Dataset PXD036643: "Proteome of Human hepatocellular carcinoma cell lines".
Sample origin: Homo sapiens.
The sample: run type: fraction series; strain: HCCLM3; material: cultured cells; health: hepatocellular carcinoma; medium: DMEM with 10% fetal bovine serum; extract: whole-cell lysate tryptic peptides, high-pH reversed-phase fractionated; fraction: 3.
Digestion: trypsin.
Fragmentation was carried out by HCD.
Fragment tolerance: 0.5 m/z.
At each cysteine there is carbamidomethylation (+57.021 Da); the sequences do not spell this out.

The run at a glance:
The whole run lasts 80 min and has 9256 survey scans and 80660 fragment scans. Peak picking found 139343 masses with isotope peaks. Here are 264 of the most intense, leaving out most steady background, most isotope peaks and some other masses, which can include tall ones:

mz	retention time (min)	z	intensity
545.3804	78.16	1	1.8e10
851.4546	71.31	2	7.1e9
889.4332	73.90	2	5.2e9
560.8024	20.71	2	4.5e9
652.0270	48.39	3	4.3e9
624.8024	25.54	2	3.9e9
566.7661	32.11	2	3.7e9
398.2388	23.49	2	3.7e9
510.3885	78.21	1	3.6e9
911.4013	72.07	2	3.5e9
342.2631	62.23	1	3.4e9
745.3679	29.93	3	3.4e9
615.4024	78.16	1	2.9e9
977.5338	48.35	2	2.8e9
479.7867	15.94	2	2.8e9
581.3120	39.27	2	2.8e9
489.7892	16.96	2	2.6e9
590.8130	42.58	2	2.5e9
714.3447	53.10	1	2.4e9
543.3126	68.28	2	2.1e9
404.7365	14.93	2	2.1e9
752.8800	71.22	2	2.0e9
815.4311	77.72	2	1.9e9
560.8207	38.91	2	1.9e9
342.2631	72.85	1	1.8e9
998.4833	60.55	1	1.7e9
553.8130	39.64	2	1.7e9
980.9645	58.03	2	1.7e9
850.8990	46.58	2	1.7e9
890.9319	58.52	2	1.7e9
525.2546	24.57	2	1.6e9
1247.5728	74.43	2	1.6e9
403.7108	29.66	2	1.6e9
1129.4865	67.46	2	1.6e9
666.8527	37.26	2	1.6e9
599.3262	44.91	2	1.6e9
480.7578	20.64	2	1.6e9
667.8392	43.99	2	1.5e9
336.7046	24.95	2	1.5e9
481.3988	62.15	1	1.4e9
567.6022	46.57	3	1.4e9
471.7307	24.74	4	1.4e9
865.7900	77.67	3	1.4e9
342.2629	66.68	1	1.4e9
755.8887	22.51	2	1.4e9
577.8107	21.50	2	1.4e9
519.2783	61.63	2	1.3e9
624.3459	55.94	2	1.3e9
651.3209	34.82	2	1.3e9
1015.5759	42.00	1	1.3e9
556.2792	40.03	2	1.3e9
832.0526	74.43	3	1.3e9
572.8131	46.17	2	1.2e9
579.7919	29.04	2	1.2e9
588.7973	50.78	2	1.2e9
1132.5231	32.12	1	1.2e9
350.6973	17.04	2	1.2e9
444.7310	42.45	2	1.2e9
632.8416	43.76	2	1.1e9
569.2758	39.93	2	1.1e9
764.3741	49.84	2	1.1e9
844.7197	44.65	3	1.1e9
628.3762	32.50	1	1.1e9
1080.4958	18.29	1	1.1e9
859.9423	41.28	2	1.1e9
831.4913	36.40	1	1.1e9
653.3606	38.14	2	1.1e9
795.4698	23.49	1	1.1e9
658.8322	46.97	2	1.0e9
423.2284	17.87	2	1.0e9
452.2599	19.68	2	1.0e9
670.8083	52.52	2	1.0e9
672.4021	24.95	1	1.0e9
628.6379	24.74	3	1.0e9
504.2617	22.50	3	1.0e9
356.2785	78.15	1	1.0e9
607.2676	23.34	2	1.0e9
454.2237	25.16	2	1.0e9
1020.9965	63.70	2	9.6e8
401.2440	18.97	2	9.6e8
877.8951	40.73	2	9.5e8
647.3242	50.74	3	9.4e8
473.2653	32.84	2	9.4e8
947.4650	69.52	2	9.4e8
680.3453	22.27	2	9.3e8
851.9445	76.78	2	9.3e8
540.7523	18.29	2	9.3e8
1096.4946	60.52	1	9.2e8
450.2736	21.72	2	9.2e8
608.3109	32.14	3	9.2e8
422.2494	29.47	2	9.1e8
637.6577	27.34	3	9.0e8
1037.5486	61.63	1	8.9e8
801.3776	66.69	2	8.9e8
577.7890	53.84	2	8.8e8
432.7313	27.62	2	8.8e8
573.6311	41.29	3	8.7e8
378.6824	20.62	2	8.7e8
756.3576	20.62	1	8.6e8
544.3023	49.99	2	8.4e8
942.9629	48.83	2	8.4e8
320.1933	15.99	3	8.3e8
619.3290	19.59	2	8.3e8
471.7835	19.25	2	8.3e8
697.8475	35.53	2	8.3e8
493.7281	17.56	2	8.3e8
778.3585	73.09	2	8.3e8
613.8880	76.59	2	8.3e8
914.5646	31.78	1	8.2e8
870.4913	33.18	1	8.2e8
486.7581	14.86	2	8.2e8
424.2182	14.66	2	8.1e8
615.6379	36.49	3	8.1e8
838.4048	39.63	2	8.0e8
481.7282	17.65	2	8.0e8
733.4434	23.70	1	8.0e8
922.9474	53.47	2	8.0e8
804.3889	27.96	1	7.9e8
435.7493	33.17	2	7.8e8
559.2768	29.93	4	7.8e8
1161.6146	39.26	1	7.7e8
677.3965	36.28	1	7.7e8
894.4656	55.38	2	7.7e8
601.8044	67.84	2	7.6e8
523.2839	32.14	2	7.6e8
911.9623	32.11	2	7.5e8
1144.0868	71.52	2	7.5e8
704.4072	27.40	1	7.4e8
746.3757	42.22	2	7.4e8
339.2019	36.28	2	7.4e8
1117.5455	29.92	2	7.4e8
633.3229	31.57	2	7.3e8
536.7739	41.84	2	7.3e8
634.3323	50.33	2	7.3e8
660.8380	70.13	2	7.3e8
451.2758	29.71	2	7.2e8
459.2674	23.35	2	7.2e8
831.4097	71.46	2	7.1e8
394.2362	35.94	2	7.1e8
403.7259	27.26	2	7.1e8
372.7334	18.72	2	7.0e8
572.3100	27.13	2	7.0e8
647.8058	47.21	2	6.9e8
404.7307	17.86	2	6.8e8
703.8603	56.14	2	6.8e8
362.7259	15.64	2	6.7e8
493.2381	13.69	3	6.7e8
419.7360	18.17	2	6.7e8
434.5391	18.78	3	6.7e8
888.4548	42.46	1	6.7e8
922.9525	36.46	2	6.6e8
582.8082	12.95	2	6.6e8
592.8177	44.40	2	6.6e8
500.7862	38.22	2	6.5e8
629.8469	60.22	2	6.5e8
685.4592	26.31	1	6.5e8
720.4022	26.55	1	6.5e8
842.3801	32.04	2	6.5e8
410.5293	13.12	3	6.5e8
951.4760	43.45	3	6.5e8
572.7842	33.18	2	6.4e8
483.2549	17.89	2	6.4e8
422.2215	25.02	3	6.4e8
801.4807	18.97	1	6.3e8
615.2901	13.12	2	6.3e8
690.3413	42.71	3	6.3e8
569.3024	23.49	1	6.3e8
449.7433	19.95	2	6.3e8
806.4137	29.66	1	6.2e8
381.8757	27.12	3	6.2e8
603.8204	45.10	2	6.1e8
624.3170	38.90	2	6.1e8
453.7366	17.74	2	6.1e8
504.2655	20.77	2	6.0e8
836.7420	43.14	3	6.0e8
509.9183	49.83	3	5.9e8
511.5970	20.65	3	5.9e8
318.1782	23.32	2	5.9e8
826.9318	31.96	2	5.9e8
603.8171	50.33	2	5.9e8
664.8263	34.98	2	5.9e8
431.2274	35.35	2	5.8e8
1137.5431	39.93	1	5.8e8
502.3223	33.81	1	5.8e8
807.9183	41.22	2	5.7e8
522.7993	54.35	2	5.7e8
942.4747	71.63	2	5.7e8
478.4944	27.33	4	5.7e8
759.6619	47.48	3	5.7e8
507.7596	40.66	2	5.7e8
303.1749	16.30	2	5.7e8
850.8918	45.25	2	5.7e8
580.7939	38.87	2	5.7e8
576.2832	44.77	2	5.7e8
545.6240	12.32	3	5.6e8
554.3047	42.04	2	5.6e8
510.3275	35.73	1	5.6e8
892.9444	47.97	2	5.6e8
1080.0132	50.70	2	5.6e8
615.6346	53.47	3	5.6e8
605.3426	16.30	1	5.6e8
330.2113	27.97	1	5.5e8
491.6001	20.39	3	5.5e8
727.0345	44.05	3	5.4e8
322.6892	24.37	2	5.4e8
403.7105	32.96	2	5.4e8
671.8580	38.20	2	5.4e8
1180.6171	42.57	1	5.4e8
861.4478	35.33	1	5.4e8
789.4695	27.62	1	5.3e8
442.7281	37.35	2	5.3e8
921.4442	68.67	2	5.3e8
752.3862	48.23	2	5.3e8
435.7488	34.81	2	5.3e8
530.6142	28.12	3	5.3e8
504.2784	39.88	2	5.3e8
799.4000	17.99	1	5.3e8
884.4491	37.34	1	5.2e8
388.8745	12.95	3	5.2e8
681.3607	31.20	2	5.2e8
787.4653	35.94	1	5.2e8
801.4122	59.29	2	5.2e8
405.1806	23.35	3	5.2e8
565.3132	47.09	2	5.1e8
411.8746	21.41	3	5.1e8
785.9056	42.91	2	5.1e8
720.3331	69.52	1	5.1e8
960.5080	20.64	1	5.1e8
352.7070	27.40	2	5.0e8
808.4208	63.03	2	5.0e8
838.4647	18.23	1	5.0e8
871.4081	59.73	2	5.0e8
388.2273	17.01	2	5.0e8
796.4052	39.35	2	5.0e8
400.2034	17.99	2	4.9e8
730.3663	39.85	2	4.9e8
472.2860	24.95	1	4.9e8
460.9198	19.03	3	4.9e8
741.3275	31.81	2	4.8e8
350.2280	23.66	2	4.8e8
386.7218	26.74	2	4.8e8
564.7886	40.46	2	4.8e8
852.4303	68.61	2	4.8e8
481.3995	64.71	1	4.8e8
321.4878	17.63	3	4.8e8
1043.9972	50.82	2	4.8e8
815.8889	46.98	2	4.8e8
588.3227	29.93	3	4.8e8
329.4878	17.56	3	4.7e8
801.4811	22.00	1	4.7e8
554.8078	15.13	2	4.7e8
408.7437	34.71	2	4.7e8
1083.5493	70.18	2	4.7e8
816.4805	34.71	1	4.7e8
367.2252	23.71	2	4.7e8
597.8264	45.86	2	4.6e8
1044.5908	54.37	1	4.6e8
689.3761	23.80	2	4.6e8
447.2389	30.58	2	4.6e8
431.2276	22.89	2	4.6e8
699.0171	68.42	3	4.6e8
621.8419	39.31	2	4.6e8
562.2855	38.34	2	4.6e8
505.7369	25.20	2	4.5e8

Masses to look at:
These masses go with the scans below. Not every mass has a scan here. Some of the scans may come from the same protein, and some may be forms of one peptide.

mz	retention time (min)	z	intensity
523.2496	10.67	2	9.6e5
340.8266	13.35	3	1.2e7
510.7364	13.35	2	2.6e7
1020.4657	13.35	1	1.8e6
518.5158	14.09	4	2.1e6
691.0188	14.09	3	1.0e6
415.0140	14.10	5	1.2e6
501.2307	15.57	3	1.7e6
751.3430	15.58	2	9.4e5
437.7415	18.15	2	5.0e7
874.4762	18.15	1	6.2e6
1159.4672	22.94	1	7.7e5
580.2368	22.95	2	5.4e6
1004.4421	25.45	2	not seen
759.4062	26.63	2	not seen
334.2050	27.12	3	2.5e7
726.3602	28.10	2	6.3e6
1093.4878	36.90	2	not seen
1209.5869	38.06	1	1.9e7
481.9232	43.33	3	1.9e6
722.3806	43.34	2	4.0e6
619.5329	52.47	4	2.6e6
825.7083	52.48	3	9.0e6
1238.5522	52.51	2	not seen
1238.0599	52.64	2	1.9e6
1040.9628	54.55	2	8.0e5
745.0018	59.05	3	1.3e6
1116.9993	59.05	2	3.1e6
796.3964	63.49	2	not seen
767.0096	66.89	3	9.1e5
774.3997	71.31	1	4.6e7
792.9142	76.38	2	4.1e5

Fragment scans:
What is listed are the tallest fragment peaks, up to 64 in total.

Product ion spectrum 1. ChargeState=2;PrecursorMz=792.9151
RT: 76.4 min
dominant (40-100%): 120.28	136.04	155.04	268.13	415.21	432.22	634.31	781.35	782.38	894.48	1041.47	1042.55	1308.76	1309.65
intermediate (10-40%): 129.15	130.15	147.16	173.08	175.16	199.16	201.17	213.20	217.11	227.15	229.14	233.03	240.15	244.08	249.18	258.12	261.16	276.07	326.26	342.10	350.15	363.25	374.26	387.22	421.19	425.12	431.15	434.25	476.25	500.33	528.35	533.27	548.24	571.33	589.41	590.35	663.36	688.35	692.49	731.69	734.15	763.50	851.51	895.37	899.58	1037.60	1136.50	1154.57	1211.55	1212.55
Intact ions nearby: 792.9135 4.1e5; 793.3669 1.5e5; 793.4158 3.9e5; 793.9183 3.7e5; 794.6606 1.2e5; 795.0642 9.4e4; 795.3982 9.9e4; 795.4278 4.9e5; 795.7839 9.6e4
Peaks accounted for: 175.16 (y1 +R) | 432.22 (y3 +PC) | 533.27 (y4 +T) | 634.31 (y5 +T) | 781.35 (y6 +F) | 894.48 (y7 +L) | 1041.47 (y8 +F) | 1154.57 (y9 +L) | 1211.55 (y10 +G) | 1308.76 (y11 +P) | 374.26 (b3 +LYP) | 431.15 (b4 +G) | 415.21 (y3-NH3) | 249.18 (a2) | 663.36 (a6) | 120.28 (imm. F) | 136.04 (imm. Y) | 782.38 (y6 isotope) | 895.37 (y7 isotope) | 1042.55 (y8 isotope) | 1212.55 (y10 isotope) | 1309.65 (y11 isotope)
Likeliest peptide: LYPGLFLFTTPCR
Conf.: high, 99%
Source protein: DNA-directed RNA polymerase I subunit RPA2 (POLR1B, Q9H9Y6)

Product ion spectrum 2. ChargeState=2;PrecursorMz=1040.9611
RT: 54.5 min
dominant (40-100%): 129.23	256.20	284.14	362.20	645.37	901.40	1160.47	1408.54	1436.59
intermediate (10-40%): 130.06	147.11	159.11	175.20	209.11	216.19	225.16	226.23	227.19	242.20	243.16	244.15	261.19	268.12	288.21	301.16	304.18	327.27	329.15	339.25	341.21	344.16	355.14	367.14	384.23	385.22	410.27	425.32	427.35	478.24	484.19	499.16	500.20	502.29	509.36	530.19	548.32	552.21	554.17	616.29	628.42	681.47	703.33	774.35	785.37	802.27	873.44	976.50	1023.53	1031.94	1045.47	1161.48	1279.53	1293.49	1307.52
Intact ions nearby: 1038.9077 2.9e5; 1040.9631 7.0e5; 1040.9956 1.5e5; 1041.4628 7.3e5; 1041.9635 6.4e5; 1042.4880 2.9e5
Peaks accounted for: 147.11 (y1 +K) | 261.19 (y2 +N) | 362.20 (y3 +T) | 548.32 (y4 +W) | 645.37 (y5 +P) | 774.35 (y6 +E) | 1279.53 (y11) | 502.29 (b4) | 616.29 (b5 +N) | 703.33 (b6 +S) | 802.27 (b7 +V) | 901.40 (b8 +V) | 1045.47 (b10 +GS) | 1160.47 (b11 +D) | 1307.52 (b12 +F) | 1436.59 (b13 +E) | 129.23 (y1-H2O) | 344.16 (y3-H2O) | 530.19 (y4-H2O) | 484.19 (b4-H2O) | 785.37 (b7-NH3) | 873.44 (a8) | 244.15 (a2 or y2-NH3) | 1031.94 (precursor-H2O^2) | 159.11 (imm. W) | 1161.48 (b11 isotope)
Likeliest peptide: DRDDNSVVGSDFEPWTNK
Conf.: high, 99%
Source protein: VPS35 endosomal protein-sorting factor-like (VPS35L, Q7Z3J2)

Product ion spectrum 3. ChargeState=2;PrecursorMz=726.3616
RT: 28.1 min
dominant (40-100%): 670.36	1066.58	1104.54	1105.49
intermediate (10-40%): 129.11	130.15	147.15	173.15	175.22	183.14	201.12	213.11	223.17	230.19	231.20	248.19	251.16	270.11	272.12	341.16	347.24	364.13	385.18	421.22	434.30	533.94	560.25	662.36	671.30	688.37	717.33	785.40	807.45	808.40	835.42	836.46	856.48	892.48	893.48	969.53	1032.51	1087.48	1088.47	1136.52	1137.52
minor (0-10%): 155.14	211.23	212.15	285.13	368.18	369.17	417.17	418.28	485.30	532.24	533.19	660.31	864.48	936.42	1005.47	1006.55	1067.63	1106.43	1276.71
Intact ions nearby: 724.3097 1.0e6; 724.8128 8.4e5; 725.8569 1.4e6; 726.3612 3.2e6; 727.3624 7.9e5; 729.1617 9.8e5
Peaks accounted for: 147.15 (y1 +K) | 248.19 (y2 +T) | 347.24 (y3 +V) | 421.22 (b3 +M[Oxidation]IC) | 129.11 (y1-H2O) | 230.19 (y2-H2O) | 231.20 (y2-NH3) | 1087.48 (b8-H2O) | 717.33 (precursor-H2O^2)
Likeliest peptide: M[Oxidation]ICLPCKWVTK
Conf.: fairly high, 90%
Competing matches: RGVSCQFGPDVTK picked at isotope +1 (very low, 5%)
More than one peptide fits the precursor and some of the fragments.
Source protein: Volume-regulated anion channel subunit LRRC8A (LRRC8A, Q8IWT6)

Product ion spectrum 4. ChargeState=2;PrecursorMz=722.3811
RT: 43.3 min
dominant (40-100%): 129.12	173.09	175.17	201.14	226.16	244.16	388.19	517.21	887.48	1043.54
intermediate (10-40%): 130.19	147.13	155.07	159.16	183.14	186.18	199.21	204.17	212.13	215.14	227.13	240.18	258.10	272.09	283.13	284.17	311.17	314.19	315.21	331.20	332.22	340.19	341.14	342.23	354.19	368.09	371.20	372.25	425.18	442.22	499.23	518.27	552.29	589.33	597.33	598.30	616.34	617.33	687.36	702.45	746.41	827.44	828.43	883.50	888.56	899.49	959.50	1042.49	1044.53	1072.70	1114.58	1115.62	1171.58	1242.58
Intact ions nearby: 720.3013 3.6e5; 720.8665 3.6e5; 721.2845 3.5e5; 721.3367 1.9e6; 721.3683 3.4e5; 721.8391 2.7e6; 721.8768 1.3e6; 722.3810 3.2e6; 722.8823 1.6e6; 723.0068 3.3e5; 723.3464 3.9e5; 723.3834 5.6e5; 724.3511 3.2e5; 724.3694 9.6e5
Peaks accounted for: 147.13 (y1 +K) | 204.17 (y2 +G) | 332.22 (y3 +Q) | 589.33 (y5 +AW) | 702.45 (y6 +I) | 959.50 (y9 +DAA) | 1072.70 (y10 +L) | 244.16 (b2 +DK) | 372.25 (b3 +Q) | 129.12 (y1-H2O) | 186.18 (y2-H2O) | 314.19 (y3-H2O) | 315.21 (y3-NH3) | 226.16 (b2-H2O) | 354.19 (b3-H2O) | 827.44 (y8-NH3 or a8) | 159.16 (imm. W)
Likeliest peptide: DKQLDAAIAWQGK
Conf.: high, 99%
Source protein: Protein misato homolog 1 (MSTO1, Q9BUK6)

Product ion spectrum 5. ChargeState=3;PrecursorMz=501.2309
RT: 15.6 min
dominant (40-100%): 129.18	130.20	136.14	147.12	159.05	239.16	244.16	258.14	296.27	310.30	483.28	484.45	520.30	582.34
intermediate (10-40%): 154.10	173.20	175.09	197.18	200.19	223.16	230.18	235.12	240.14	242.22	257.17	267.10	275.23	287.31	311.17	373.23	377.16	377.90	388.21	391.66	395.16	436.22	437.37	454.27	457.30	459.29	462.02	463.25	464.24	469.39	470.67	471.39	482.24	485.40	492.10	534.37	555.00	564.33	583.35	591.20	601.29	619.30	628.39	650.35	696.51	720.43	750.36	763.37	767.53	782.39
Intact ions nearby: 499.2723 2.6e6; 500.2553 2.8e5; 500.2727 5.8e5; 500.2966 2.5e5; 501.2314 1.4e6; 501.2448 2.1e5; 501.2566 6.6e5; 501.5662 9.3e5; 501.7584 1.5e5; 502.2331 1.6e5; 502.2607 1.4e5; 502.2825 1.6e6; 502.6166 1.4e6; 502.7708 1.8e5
Peaks accounted for: 147.12 (y1 +K) | 275.23 (y2 +Q) | 463.25 (y4 +ST) | 534.37 (y5 +A) | 720.43 (y6 +W) | 267.10 (b2 +HE) | 395.16 (b3 +Q) | 482.24 (b4 +S) | 619.30 (b5 +H) | 310.30 (b5^2) | 782.39 (b6 +Y) | 391.66 (b6^2) | 520.30 (b8^2 +WA) | 129.18 (y1-H2O) | 257.17 (y2-H2O) | 377.16 (b3-H2O) | 601.29 (b5-H2O) | 239.16 (a2) | 454.27 (a4) | 136.14 (imm. Y) | 159.05 (imm. W)
Likeliest peptide: HEQSHYWASTQK
Conf.: high, 99%
Source protein: Isoform 3 of Transcriptional repressor NF-X1 (NFX1, Q12986-3)

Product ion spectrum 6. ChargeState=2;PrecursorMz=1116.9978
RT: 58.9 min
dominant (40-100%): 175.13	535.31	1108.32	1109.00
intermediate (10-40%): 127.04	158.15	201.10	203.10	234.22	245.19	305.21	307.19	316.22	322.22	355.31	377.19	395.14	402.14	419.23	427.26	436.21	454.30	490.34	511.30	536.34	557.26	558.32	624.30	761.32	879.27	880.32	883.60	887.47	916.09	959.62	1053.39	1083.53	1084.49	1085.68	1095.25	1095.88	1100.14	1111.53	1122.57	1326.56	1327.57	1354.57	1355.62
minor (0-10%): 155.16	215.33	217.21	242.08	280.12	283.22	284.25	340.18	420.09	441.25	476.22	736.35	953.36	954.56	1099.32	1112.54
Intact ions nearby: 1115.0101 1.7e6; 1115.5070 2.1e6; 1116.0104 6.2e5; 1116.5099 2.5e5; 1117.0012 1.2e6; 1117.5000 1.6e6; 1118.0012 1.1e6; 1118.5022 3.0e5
Peaks accounted for: 322.22 (y2 +FR) | 436.21 (y3 +N) | 535.31 (y4 +V) | 1122.57 (y9) | 887.47 (y15^2) | 916.09 (y16^2 +G) | 959.62 (y17^2 +S) | 203.10 (b2 +AM) | 316.22 (b3 +L) | 557.26 (b6 +SGP) | 1111.53 (b11) | 1354.57 (b13 +NE) | 158.15 (y1-NH3) | 305.21 (y2-NH3) | 419.23 (y3-NH3) | 761.32 (y6-NH3) | 1083.53 (a11) | 175.13 (y1 or a2) | 1326.56 (y11-H2O or a13) | 1108.32 (precursor-H2O^2) | 536.34 (y4 isotope) | 1112.54 (b11 isotope) | 1355.62 (b13 isotope)
Likeliest peptide: AMLSGPGQFAENETNEVNFR plus a sodium ion in place of a proton (+21.982 Da), site not determined
Conf.: fairly high, 90%
Source protein: Elongin-C (ELOC, Q15369)

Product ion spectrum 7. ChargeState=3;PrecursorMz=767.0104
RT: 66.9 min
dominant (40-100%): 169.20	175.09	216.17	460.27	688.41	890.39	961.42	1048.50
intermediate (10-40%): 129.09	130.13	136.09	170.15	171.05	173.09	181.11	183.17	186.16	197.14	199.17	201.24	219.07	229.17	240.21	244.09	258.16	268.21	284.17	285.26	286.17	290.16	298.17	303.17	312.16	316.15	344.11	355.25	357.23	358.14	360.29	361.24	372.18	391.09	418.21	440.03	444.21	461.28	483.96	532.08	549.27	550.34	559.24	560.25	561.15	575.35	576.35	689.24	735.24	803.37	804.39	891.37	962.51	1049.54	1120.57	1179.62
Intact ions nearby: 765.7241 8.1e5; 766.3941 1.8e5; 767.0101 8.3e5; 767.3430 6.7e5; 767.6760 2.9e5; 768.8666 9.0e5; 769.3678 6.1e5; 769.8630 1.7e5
Peaks accounted for: 175.09 (y1 +R) | 290.16 (y2 +D) | 361.24 (y3 +A) | 181.11 (y3^2) | 460.27 (y4 +V) | 575.35 (y5 +D) | 688.41 (y6 +L) | 803.37 (y7 +D) | 890.39 (y8 +S) | 961.42 (y9 +A) | 1048.50 (y10 +S) | 1179.62 (y11 +M) | 216.17 (b2 +SQ) | 303.17 (b3 +S) | 1120.57 (b11) | 372.18 (b4-H2O) | 461.28 (y4 isotope) | 689.24 (y6 isotope) | 804.39 (y7 isotope) | 891.37 (y8 isotope) | 962.51 (y9 isotope) | 1049.54 (y10 isotope)
Likeliest peptide: SQSSSLLDMGNMSASDLDVADR
Conf.: high, 99%
Source protein: Exocyst complex component 1 (EXOC1, Q9NV70)

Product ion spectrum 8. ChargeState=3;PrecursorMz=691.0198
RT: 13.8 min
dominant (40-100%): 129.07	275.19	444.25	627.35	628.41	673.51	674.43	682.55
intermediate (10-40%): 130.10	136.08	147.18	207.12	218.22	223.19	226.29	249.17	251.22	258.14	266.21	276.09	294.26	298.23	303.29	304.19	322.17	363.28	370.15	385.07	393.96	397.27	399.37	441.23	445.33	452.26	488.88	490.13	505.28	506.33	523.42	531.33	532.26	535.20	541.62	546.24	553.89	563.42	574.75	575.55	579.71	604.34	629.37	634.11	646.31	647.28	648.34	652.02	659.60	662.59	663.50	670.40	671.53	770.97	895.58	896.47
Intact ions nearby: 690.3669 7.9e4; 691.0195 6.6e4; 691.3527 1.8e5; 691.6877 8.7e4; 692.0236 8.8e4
Peaks accounted for: 147.18 (y1 +K) | 218.22 (y2 +A) | 444.25 (y4 +PE) | 670.40 (y6 +PE) | 895.58 (y8 +PK) | 770.97 (y14^2) | 275.19 (b2 +HH) | 531.33 (b4 +QQ) | 266.21 (b4^2) | 628.41 (b5 +P) | 363.28 (b6^2 +P) | 488.88 (b8^2 +HN) | 532.26 (b9^2 +S) | 523.42 (b9-H2O^2) | 445.33 (y4 isotope) | 629.37 (b5 isotope) | 671.53 (y6 isotope) | 896.47 (y8 isotope)
Likeliest peptide: HHQQPPHNSLPKPEPEAK
Conf.: high, 99%
Source protein: Pleckstrin homology domain-containing family A member 6 (PLEKHA6, Q9Y2H5)

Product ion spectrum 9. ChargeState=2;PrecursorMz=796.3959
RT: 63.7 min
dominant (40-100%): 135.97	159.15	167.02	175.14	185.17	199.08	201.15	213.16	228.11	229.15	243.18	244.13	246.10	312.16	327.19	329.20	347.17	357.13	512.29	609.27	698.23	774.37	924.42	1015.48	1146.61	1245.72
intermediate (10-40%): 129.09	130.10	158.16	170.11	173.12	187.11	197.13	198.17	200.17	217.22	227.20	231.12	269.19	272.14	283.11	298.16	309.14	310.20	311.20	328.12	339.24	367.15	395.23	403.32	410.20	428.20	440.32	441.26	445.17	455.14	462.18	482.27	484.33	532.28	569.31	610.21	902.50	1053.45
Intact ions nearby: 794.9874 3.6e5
Peaks accounted for: 175.14 (y1 +R) | 403.32 (y3 +VE) | 532.28 (y4 +E) | 774.37 (y6 +LE) | 902.50 (y7 +Q) | 1015.48 (y8 +L) | 1146.61 (y9 +M) | 1245.72 (y10 +V) | 246.10 (b2 +MN) | 347.17 (b3 +T) | 228.11 (b2-H2O) | 428.20 (b4-H2O)
Likeliest peptide: MNTVMLQLEEVER
Conf.: high, 99%
Source protein: Caspase recruitment domain-containing protein 11 (CARD11, Q9BXL7)

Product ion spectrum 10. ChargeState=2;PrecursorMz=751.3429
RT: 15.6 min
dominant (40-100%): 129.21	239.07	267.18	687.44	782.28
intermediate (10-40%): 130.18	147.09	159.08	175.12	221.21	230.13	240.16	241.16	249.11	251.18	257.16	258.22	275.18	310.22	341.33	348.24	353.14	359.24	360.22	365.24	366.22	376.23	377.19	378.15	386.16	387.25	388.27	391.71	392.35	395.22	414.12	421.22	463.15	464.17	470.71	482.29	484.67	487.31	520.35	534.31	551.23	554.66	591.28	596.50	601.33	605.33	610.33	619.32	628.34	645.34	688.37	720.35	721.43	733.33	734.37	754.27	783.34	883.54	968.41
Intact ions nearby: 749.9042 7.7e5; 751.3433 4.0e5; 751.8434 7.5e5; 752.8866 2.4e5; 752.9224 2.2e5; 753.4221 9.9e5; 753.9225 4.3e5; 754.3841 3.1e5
The same neutral mass as scan 5, in a different charge state and at about the same time. The peaks in common include that scan's b5, b6, b8^2, y1, y2, y4, y5 and y6.
Peaks accounted for: 147.09 (y1 +K) | 275.18 (y2 +Q) | 376.23 (y3 +T) | 463.15 (y4 +S) | 534.31 (y5 +A) | 720.35 (y6 +W) | 883.54 (y7 +Y) | 267.18 (b2 +HE) | 395.22 (b3 +Q) | 482.29 (b4 +S) | 619.32 (b5 +H) | 782.28 (b6 +Y) | 968.41 (b7 +W) | 520.35 (b8^2 +A) | 257.16 (y2-H2O) | 249.11 (b2-H2O) | 377.19 (b3-H2O) | 464.17 (b4-H2O) | 601.33 (b5-H2O) | 239.07 (a2) | 591.28 (a5) | 159.08 (imm. W) | 721.43 (y6 isotope) | 783.34 (b6 isotope)
Likeliest peptide: HEQSHYWASTQK
Conf.: high, 99%
Source protein: Isoform 3 of Transcriptional repressor NF-X1 (NFX1, Q12986-3)

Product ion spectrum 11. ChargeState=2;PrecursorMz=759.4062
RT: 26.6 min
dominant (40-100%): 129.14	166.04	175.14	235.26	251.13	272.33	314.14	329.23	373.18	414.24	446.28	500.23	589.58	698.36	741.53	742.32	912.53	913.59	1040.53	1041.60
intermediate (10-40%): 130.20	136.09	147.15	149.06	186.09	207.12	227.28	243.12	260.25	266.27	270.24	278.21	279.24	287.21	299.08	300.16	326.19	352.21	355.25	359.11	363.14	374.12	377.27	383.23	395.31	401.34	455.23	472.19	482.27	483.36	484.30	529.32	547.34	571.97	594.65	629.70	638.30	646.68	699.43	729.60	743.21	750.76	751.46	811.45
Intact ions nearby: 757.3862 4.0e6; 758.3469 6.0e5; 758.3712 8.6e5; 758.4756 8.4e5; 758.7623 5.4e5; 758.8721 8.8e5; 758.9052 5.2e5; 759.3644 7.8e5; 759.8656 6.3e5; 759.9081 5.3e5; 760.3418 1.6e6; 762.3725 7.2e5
Peaks accounted for: 175.14 (y1 +R) | 373.18 (y3 +TP) | 698.36 (y6 +PLD) | 811.45 (y7 +L) | 912.53 (y8 +T) | 1040.53 (y9 +Q) | 589.58 (y10^2 +H) | 638.30 (y11^2 +P) | 355.25 (y3-H2O) | 374.12 (y3 isotope) | 699.43 (y6 isotope) | 913.59 (y8 isotope) | 1041.60 (y9 isotope)
Likeliest peptide: KDPHQTLPLDTPR
Conf.: high, 99%
Source protein: Pleckstrin homology domain-containing family A member 6 (PLEKHA6, Q9Y2H5)

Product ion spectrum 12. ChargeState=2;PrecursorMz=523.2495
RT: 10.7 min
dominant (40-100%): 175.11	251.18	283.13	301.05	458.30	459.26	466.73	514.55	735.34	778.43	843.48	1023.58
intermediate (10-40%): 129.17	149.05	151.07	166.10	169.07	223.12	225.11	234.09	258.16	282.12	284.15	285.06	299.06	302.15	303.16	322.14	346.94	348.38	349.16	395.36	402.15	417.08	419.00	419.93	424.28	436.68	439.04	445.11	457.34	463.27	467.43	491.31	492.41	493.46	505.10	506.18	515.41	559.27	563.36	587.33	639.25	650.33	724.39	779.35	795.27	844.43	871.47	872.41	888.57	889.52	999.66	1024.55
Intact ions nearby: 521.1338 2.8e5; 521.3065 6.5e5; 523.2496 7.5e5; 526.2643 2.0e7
Peaks accounted for: 175.11 (y1 +R) | 322.14 (y2 +F) | 459.26 (y3 +H) | 795.27 (y6 +QGE[Cation:Na]) | 466.73 (y7^2 +H) | 251.18 (b2 +IH) | 587.33 (b5 +QGE[Cation:Na]) | 724.39 (b6 +H) | 871.47 (b7 +F) | 650.33 (y5-NH3) | 223.12 (a2) | 559.27 (a5) | 514.55 (precursor-H2O^2) | 872.41 (b7 isotope)
Likeliest peptide: IHQGEHFR plus a sodium ion in place of a proton (+21.982 Da), site not determined
Conf.: fairly high, 90%
Source protein: Ubiquitin carboxyl-terminal hydrolase 7 (USP7, Q93009)

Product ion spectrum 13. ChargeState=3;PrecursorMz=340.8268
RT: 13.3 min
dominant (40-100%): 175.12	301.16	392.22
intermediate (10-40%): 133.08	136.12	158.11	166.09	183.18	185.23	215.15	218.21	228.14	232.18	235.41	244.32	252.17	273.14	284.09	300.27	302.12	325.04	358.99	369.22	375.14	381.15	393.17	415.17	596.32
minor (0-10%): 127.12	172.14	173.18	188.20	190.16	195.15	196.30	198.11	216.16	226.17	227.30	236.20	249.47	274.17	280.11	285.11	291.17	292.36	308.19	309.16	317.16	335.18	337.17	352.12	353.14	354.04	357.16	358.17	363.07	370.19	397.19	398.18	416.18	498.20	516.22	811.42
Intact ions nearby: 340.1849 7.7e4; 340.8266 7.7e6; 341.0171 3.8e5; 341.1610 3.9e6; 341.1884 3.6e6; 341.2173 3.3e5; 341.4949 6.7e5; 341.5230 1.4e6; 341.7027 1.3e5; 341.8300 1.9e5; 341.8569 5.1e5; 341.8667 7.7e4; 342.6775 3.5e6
Peaks accounted for: 175.12 (y1 +R) | 232.18 (y2 +G) | 392.22 (y3 +C) | 301.16 (b2 +YH) | 415.17 (b3 +N) | 516.22 (b4 +T) | 158.11 (y1-NH3) | 215.15 (y2-NH3) | 375.14 (y3-NH3) | 397.19 (b3-H2O) | 498.20 (b4-H2O) | 273.14 (a2) | 136.12 (imm. Y) | 393.17 (y3 isotope) | 416.18 (b3 isotope)
Likeliest peptide: YHNTICGR
Conf.: high, 98%
Source protein: Protein MEMO1 (MEMO1, Q9Y316)

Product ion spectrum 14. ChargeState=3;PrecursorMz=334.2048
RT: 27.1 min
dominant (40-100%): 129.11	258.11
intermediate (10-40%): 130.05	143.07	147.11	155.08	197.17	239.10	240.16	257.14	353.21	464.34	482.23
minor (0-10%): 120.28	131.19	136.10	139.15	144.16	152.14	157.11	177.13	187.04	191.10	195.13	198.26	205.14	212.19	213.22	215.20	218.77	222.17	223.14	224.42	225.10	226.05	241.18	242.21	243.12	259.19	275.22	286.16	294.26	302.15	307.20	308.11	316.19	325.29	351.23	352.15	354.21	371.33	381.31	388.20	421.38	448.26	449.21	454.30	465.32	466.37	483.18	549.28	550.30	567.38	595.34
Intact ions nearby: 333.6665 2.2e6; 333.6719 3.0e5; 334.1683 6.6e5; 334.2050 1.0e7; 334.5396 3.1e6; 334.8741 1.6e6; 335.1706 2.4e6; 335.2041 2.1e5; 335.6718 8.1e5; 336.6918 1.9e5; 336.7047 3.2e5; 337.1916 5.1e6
Peaks accounted for: 147.11 (y1 +K) | 275.22 (y2 +Q) | 388.20 (y3 +I) | 129.11 (y1-H2O) | 257.14 (y2-H2O) | 258.11 (y2-NH3) | 353.21 (b3-H2O) | 482.23 (b4-H2O) | 483.18 (b4-H2O isotope)
Likeliest peptide: ELKELIQK
Conf.: medium, 70%
Competing matches: QLELEIKK (very low, 5%)
More than one peptide fits the precursor and some of the fragments.

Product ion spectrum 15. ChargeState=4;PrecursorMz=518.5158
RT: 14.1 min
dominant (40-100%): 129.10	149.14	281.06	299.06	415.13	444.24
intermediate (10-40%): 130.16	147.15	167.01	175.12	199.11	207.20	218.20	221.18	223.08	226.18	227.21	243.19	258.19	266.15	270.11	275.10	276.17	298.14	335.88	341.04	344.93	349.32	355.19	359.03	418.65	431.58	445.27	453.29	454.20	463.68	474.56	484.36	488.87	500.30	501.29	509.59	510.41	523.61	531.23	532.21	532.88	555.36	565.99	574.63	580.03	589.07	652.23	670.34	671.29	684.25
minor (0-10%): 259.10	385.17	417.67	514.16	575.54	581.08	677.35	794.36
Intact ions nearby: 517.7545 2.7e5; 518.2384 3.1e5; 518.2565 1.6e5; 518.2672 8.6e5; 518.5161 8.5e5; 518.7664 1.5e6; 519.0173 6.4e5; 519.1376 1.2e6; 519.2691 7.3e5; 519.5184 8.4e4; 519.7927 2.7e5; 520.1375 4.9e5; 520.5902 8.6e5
The same neutral mass as scan 8, at another charge and at about the same time. The peaks in common include scan 8's b4, b4^2, b8^2, b9^2, y1, y2, y4 and y6.
Peaks accounted for: 147.15 (y1 +K) | 218.20 (y2 +A) | 444.24 (y4 +PE) | 670.34 (y6 +PE) | 275.10 (b2 +HH) | 531.23 (b4 +QQ) | 266.15 (b4^2) | 488.87 (b8^2) | 532.21 (b9^2 +S) | 589.07 (b10^2 +L) | 129.10 (y1-H2O) | 385.17 (b3-H2O) | 671.29 (y6 isotope)
Likeliest peptide: HHQQPPHNSLPKPEPEAK
Conf.: high, 99%
Source protein: Pleckstrin homology domain-containing family A member 6 (PLEKHA6, Q9Y2H5)

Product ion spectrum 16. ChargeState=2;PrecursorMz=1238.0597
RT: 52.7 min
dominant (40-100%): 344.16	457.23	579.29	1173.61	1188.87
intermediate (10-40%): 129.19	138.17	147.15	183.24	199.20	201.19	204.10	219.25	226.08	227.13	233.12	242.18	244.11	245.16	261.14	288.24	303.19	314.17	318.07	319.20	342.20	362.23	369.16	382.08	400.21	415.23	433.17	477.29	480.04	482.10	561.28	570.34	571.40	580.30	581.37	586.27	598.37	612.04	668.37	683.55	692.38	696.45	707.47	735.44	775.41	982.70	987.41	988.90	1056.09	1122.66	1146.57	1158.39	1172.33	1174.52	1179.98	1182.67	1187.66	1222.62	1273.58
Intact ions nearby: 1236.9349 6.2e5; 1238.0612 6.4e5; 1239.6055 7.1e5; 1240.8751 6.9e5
Peaks accounted for: 147.15 (y1 +K) | 319.20 (y3 +TA) | 482.10 (y4 +Y) | 579.29 (y5 +P) | 692.38 (y6 +L) | 219.25 (b2 +MS) | 561.28 (b5 +LQT) | 1273.58 (b11) | 129.19 (y1-H2O) | 314.17 (b3-H2O) | 201.19 (b2-H2O or y2-NH3) | 580.30 (y5 isotope)
Likeliest peptide: MSLQTDEDEHSIEMHLPYTAK
Conf.: fairly high, 90%
Source protein: Protein MEMO1 (MEMO1, Q9Y316)

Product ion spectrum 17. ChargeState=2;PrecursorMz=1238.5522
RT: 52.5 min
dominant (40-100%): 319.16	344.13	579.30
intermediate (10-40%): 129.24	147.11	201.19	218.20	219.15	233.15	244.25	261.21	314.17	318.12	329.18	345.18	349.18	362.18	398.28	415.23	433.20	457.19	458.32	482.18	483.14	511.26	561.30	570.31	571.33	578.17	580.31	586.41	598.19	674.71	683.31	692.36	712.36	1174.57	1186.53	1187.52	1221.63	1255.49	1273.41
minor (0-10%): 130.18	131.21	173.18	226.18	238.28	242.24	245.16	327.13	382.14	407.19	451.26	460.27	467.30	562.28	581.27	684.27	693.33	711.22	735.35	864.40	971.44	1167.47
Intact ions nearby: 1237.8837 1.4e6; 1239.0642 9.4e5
Peaks accounted for: 147.11 (y1 +K) | 218.20 (y2 +A) | 319.16 (y3 +T) | 482.18 (y4 +Y) | 579.30 (y5 +P) | 692.36 (y6 +L) | 460.27 (b4) | 1186.53 (b10) | 1273.41 (b11 +S) | 314.17 (b3-H2O) | 1255.49 (b11-H2O) | 201.19 (y2-NH3 or b2-H2O) | 561.30 (b5 or y5-H2O) | 580.31 (y5 isotope) | 693.33 (y6 isotope)
Likeliest peptide: MSLQTDEDEHSIEMHLPYTAK picked at isotope +1
Conf.: low, 40%
Competing matches: MSLQ[Deamidated]TDEDEHSIEMHLPYTAK (very low, 5%)
A deamidated peptide is hard to tell from a heavier isotope of the unmodified one.
Source protein: Protein MEMO1 (MEMO1, Q9Y316), if the peptide is right

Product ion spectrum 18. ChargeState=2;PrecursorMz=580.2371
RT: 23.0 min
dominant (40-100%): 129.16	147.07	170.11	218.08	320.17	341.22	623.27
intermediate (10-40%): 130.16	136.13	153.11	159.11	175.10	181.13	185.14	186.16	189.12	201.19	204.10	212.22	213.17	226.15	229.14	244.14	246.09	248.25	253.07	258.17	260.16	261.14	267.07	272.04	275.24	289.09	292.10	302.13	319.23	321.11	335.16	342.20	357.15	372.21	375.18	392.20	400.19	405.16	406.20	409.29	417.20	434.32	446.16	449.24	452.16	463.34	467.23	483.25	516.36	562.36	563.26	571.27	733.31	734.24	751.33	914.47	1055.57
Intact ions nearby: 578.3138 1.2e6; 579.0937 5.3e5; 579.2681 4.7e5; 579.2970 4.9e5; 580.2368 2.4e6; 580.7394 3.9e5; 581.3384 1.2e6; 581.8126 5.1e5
Peaks accounted for: 147.07 (y1 +K) | 204.10 (y2 +G) | 335.16 (y3 +M) | 463.34 (y4 +Q) | 623.27 (y5 +C) | 751.33 (y6 +Q) | 914.47 (y7 +Y) | 246.09 (b2 +NM) | 409.29 (b3 +Y) | 129.16 (y1-H2O) | 446.16 (y4-NH3) | 734.24 (y6-NH3) | 229.14 (b2-NH3) | 392.20 (b3-NH3) | 218.08 (a2) | 571.27 (precursor-H2O^2) | 136.13 (imm. Y)
Likeliest peptide: NMYQCQMGK
Conf.: high, 99%
Source protein: DNA-directed RNA polymerase I subunit RPA2 (POLR1B, Q9H9Y6)

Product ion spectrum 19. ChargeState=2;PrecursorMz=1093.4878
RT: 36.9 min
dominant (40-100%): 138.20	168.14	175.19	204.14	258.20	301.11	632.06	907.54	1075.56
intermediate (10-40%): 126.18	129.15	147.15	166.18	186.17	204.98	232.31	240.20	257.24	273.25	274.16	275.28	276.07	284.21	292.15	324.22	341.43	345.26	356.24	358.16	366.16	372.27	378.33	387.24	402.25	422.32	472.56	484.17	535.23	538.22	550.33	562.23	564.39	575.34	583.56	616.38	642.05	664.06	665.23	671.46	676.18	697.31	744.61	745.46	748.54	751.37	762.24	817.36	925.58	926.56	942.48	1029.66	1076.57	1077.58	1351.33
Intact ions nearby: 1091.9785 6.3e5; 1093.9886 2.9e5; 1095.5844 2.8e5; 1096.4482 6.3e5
Peaks accounted for: 147.15 (y1 +K) | 422.32 (y3 +FQ) | 535.23 (y4 +L) | 744.61 (y12^2) | 301.11 (b2 +YH) | 402.25 (b3 +T) | 562.23 (b4 +C) | 942.48 (b7 +HNE) | 129.15 (y1-H2O) | 257.24 (y2-H2O) | 273.25 (a2)
Likeliest peptide: YHTCHNEHSNLEELFQK
Conf.: high, 98%
Source protein: Transmembrane protein 87B (TMEM87B, Q96K49)

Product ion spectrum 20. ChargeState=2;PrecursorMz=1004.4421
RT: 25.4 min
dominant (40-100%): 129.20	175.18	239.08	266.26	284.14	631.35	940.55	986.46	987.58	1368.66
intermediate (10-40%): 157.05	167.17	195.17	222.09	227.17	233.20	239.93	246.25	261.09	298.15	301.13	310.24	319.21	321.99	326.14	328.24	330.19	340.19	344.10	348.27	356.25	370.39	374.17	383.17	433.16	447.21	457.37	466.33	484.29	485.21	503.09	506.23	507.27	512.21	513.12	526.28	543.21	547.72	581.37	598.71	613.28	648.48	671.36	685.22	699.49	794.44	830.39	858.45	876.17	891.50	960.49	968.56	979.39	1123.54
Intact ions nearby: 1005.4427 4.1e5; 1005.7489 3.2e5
Peaks accounted for: 175.18 (y1 +R) | 246.25 (y2 +A) | 543.21 (y4 +CH) | 979.39 (y7 +CYI) | 1368.66 (y10 +PYE) | 239.08 (b2 +TH) | 326.14 (b3 +S) | 512.21 (b5 +GE) | 157.05 (y1-H2O) | 526.28 (y4-NH3) | 298.15 (a3) | 484.29 (a5) | 383.17 (y3 or b4)
Likeliest peptide: THSGEKPYECYICHAR
Conf.: high, 99%
Source protein: Transcriptional repressor CTCF (CTCF, P49711)

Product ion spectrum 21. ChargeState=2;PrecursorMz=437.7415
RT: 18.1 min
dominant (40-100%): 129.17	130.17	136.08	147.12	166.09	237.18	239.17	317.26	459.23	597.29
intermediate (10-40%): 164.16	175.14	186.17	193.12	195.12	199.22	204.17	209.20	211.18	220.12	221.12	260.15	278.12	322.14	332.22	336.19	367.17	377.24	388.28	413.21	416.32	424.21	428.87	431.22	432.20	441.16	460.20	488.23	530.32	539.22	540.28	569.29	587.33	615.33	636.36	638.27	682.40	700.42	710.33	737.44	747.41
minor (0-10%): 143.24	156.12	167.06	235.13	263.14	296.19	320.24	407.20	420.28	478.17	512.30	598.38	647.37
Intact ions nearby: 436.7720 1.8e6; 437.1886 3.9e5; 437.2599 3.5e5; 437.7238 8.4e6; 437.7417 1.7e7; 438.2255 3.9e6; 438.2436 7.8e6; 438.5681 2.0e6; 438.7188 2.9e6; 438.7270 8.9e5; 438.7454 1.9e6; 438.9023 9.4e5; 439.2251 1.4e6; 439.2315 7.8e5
Peaks accounted for: 147.12 (y1 +K) | 260.15 (y2 +L) | 317.26 (y3 +G) | 416.32 (y4 +V) | 636.36 (y6 +GY) | 737.44 (y7 +T) | 239.17 (b2 +HT) | 296.19 (b3 +G) | 459.23 (b4 +Y) | 615.33 (b6 +VG) | 129.17 (y1-H2O) | 278.12 (b3-H2O) | 597.29 (b6-H2O) | 211.18 (a2) | 428.87 (precursor-H2O^2) | 136.08 (imm. Y) | 460.20 (b4 isotope) | 598.38 (b6-H2O isotope)
Likeliest peptide: HTGYVGLK
Conf.: high, 99%
Source protein: Ubiquitin carboxyl-terminal hydrolase 7 (USP7, Q93009)

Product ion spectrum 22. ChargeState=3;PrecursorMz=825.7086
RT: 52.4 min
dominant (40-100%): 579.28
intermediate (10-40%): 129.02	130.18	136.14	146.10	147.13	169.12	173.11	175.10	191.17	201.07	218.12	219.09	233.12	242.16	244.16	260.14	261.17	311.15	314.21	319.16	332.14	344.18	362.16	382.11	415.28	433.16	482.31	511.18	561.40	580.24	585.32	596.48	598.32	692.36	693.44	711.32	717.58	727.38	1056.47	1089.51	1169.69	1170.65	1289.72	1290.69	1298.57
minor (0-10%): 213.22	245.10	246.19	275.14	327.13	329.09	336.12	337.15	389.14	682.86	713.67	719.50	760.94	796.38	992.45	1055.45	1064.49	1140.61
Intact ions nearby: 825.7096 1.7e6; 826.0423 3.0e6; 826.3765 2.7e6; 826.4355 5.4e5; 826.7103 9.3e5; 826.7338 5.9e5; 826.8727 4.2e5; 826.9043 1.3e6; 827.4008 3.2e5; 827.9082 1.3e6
The same neutral mass as scan 16, in a different charge state and at about the same time. Shared peaks include scan 16's b2, y1, y3, y4, y5 and y6.
Peaks accounted for: 147.13 (y1 +K) | 218.12 (y2 +A) | 319.16 (y3 +T) | 482.31 (y4 +Y) | 579.28 (y5 +P) | 692.36 (y6 +L) | 415.28 (y7^2 +H) | 1089.51 (y9 +EM) | 1289.72 (y11 +SI) | 219.09 (b2 +MS) | 332.14 (b3 +L) | 314.21 (b3-H2O) | 191.17 (a2) | 201.07 (b2-H2O or y2-NH3) | 136.14 (imm. Y) | 580.24 (y5 isotope) | 693.44 (y6 isotope) | 1290.69 (y11 isotope)
Likeliest peptide: MSLQTDEDEHSIEMHLPYTAK
Conf.: high, 99%
Source protein: Protein MEMO1 (MEMO1, Q9Y316)

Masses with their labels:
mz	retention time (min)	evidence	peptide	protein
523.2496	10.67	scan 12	IHQGEHFR with a sodium ion in place of a proton (+21.982 Da) (unlocalised)	USP7
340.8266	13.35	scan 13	YHNTICGR	MEMO1
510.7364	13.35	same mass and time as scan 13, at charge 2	YHNTICGR	MEMO1
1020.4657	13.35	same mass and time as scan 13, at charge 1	YHNTICGR	MEMO1
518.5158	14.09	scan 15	HHQQPPHNSLPKPEPEAK	PLEKHA6
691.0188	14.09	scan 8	HHQQPPHNSLPKPEPEAK	PLEKHA6
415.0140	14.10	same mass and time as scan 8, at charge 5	HHQQPPHNSLPKPEPEAK	PLEKHA6
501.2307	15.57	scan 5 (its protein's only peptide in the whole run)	HEQSHYWASTQK	NFX1 (rests on one peptide)
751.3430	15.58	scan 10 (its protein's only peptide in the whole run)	HEQSHYWASTQK	NFX1 (rests on one peptide)
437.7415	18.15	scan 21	HTGYVGLK	USP7
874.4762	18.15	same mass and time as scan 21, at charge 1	HTGYVGLK	USP7
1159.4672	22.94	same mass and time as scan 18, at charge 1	NMYQCQMGK	POLR1B
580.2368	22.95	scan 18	NMYQCQMGK	POLR1B
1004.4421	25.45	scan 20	THSGEKPYECYICHAR	CTCF
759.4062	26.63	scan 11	KDPHQTLPLDTPR	PLEKHA6
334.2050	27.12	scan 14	ELKELIQK (uncertain)	-
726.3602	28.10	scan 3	M[Oxidation]ICLPCKWVTK	LRRC8A
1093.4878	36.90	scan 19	YHTCHNEHSNLEELFQK	TMEM87B
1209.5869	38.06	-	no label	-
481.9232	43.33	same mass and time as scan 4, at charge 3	DKQLDAAIAWQGK	MSTO1
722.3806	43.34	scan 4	DKQLDAAIAWQGK	MSTO1
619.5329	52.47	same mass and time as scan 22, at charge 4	MSLQTDEDEHSIEMHLPYTAK	MEMO1
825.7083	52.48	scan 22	MSLQTDEDEHSIEMHLPYTAK	MEMO1
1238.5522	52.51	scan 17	MSLQTDEDEHSIEMHLPYTAK picked at isotope +1 (only a guess)	MEMO1, if the peptide is right
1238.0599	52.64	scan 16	MSLQTDEDEHSIEMHLPYTAK	MEMO1
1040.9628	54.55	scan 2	DRDDNSVVGSDFEPWTNK	VPS35L
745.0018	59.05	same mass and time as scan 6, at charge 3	AMLSGPGQFAENETNEVNFR and a sodium ion in place of a proton (+21.982 Da), position not fixed by the fragments	ELOC
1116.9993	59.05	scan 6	AMLSGPGQFAENETNEVNFR, carrying a sodium ion in place of a proton (+21.982 Da) at an undetermined site	ELOC
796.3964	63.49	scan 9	MNTVMLQLEEVER	CARD11
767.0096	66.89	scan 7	SQSSSLLDMGNMSASDLDVADR	EXOC1
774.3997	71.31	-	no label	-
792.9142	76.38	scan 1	LYPGLFLFTTPCR	POLR1B

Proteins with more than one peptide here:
- Scans 1 and 18: 2 peptides of DNA-directed RNA polymerase I subunit RPA2 (POLR1B, Q9H9Y6). These scans cover residues 606-618 and 685-693 of its 1135 residues.
- Scans 8, 11 and 15: 2 peptides of Pleckstrin homology domain-containing family A member 6 (PLEKHA6, Q9Y2H5). These scans cover residues 189-206 and 734-746 of its 1048 residues.
- Scans 12 and 21: 2 peptides of Ubiquitin carboxyl-terminal hydrolase 7 (USP7, Q93009). These scans cover residues 210-217 and 1011-1018 of its 1102 residues.
- Scans 13, 16 and 22: 2 peptides of Protein MEMO1 (MEMO1, Q9Y316). These scans cover residues 122-142 and 239-246 of its 297 residues. Scan 17 may belong here too.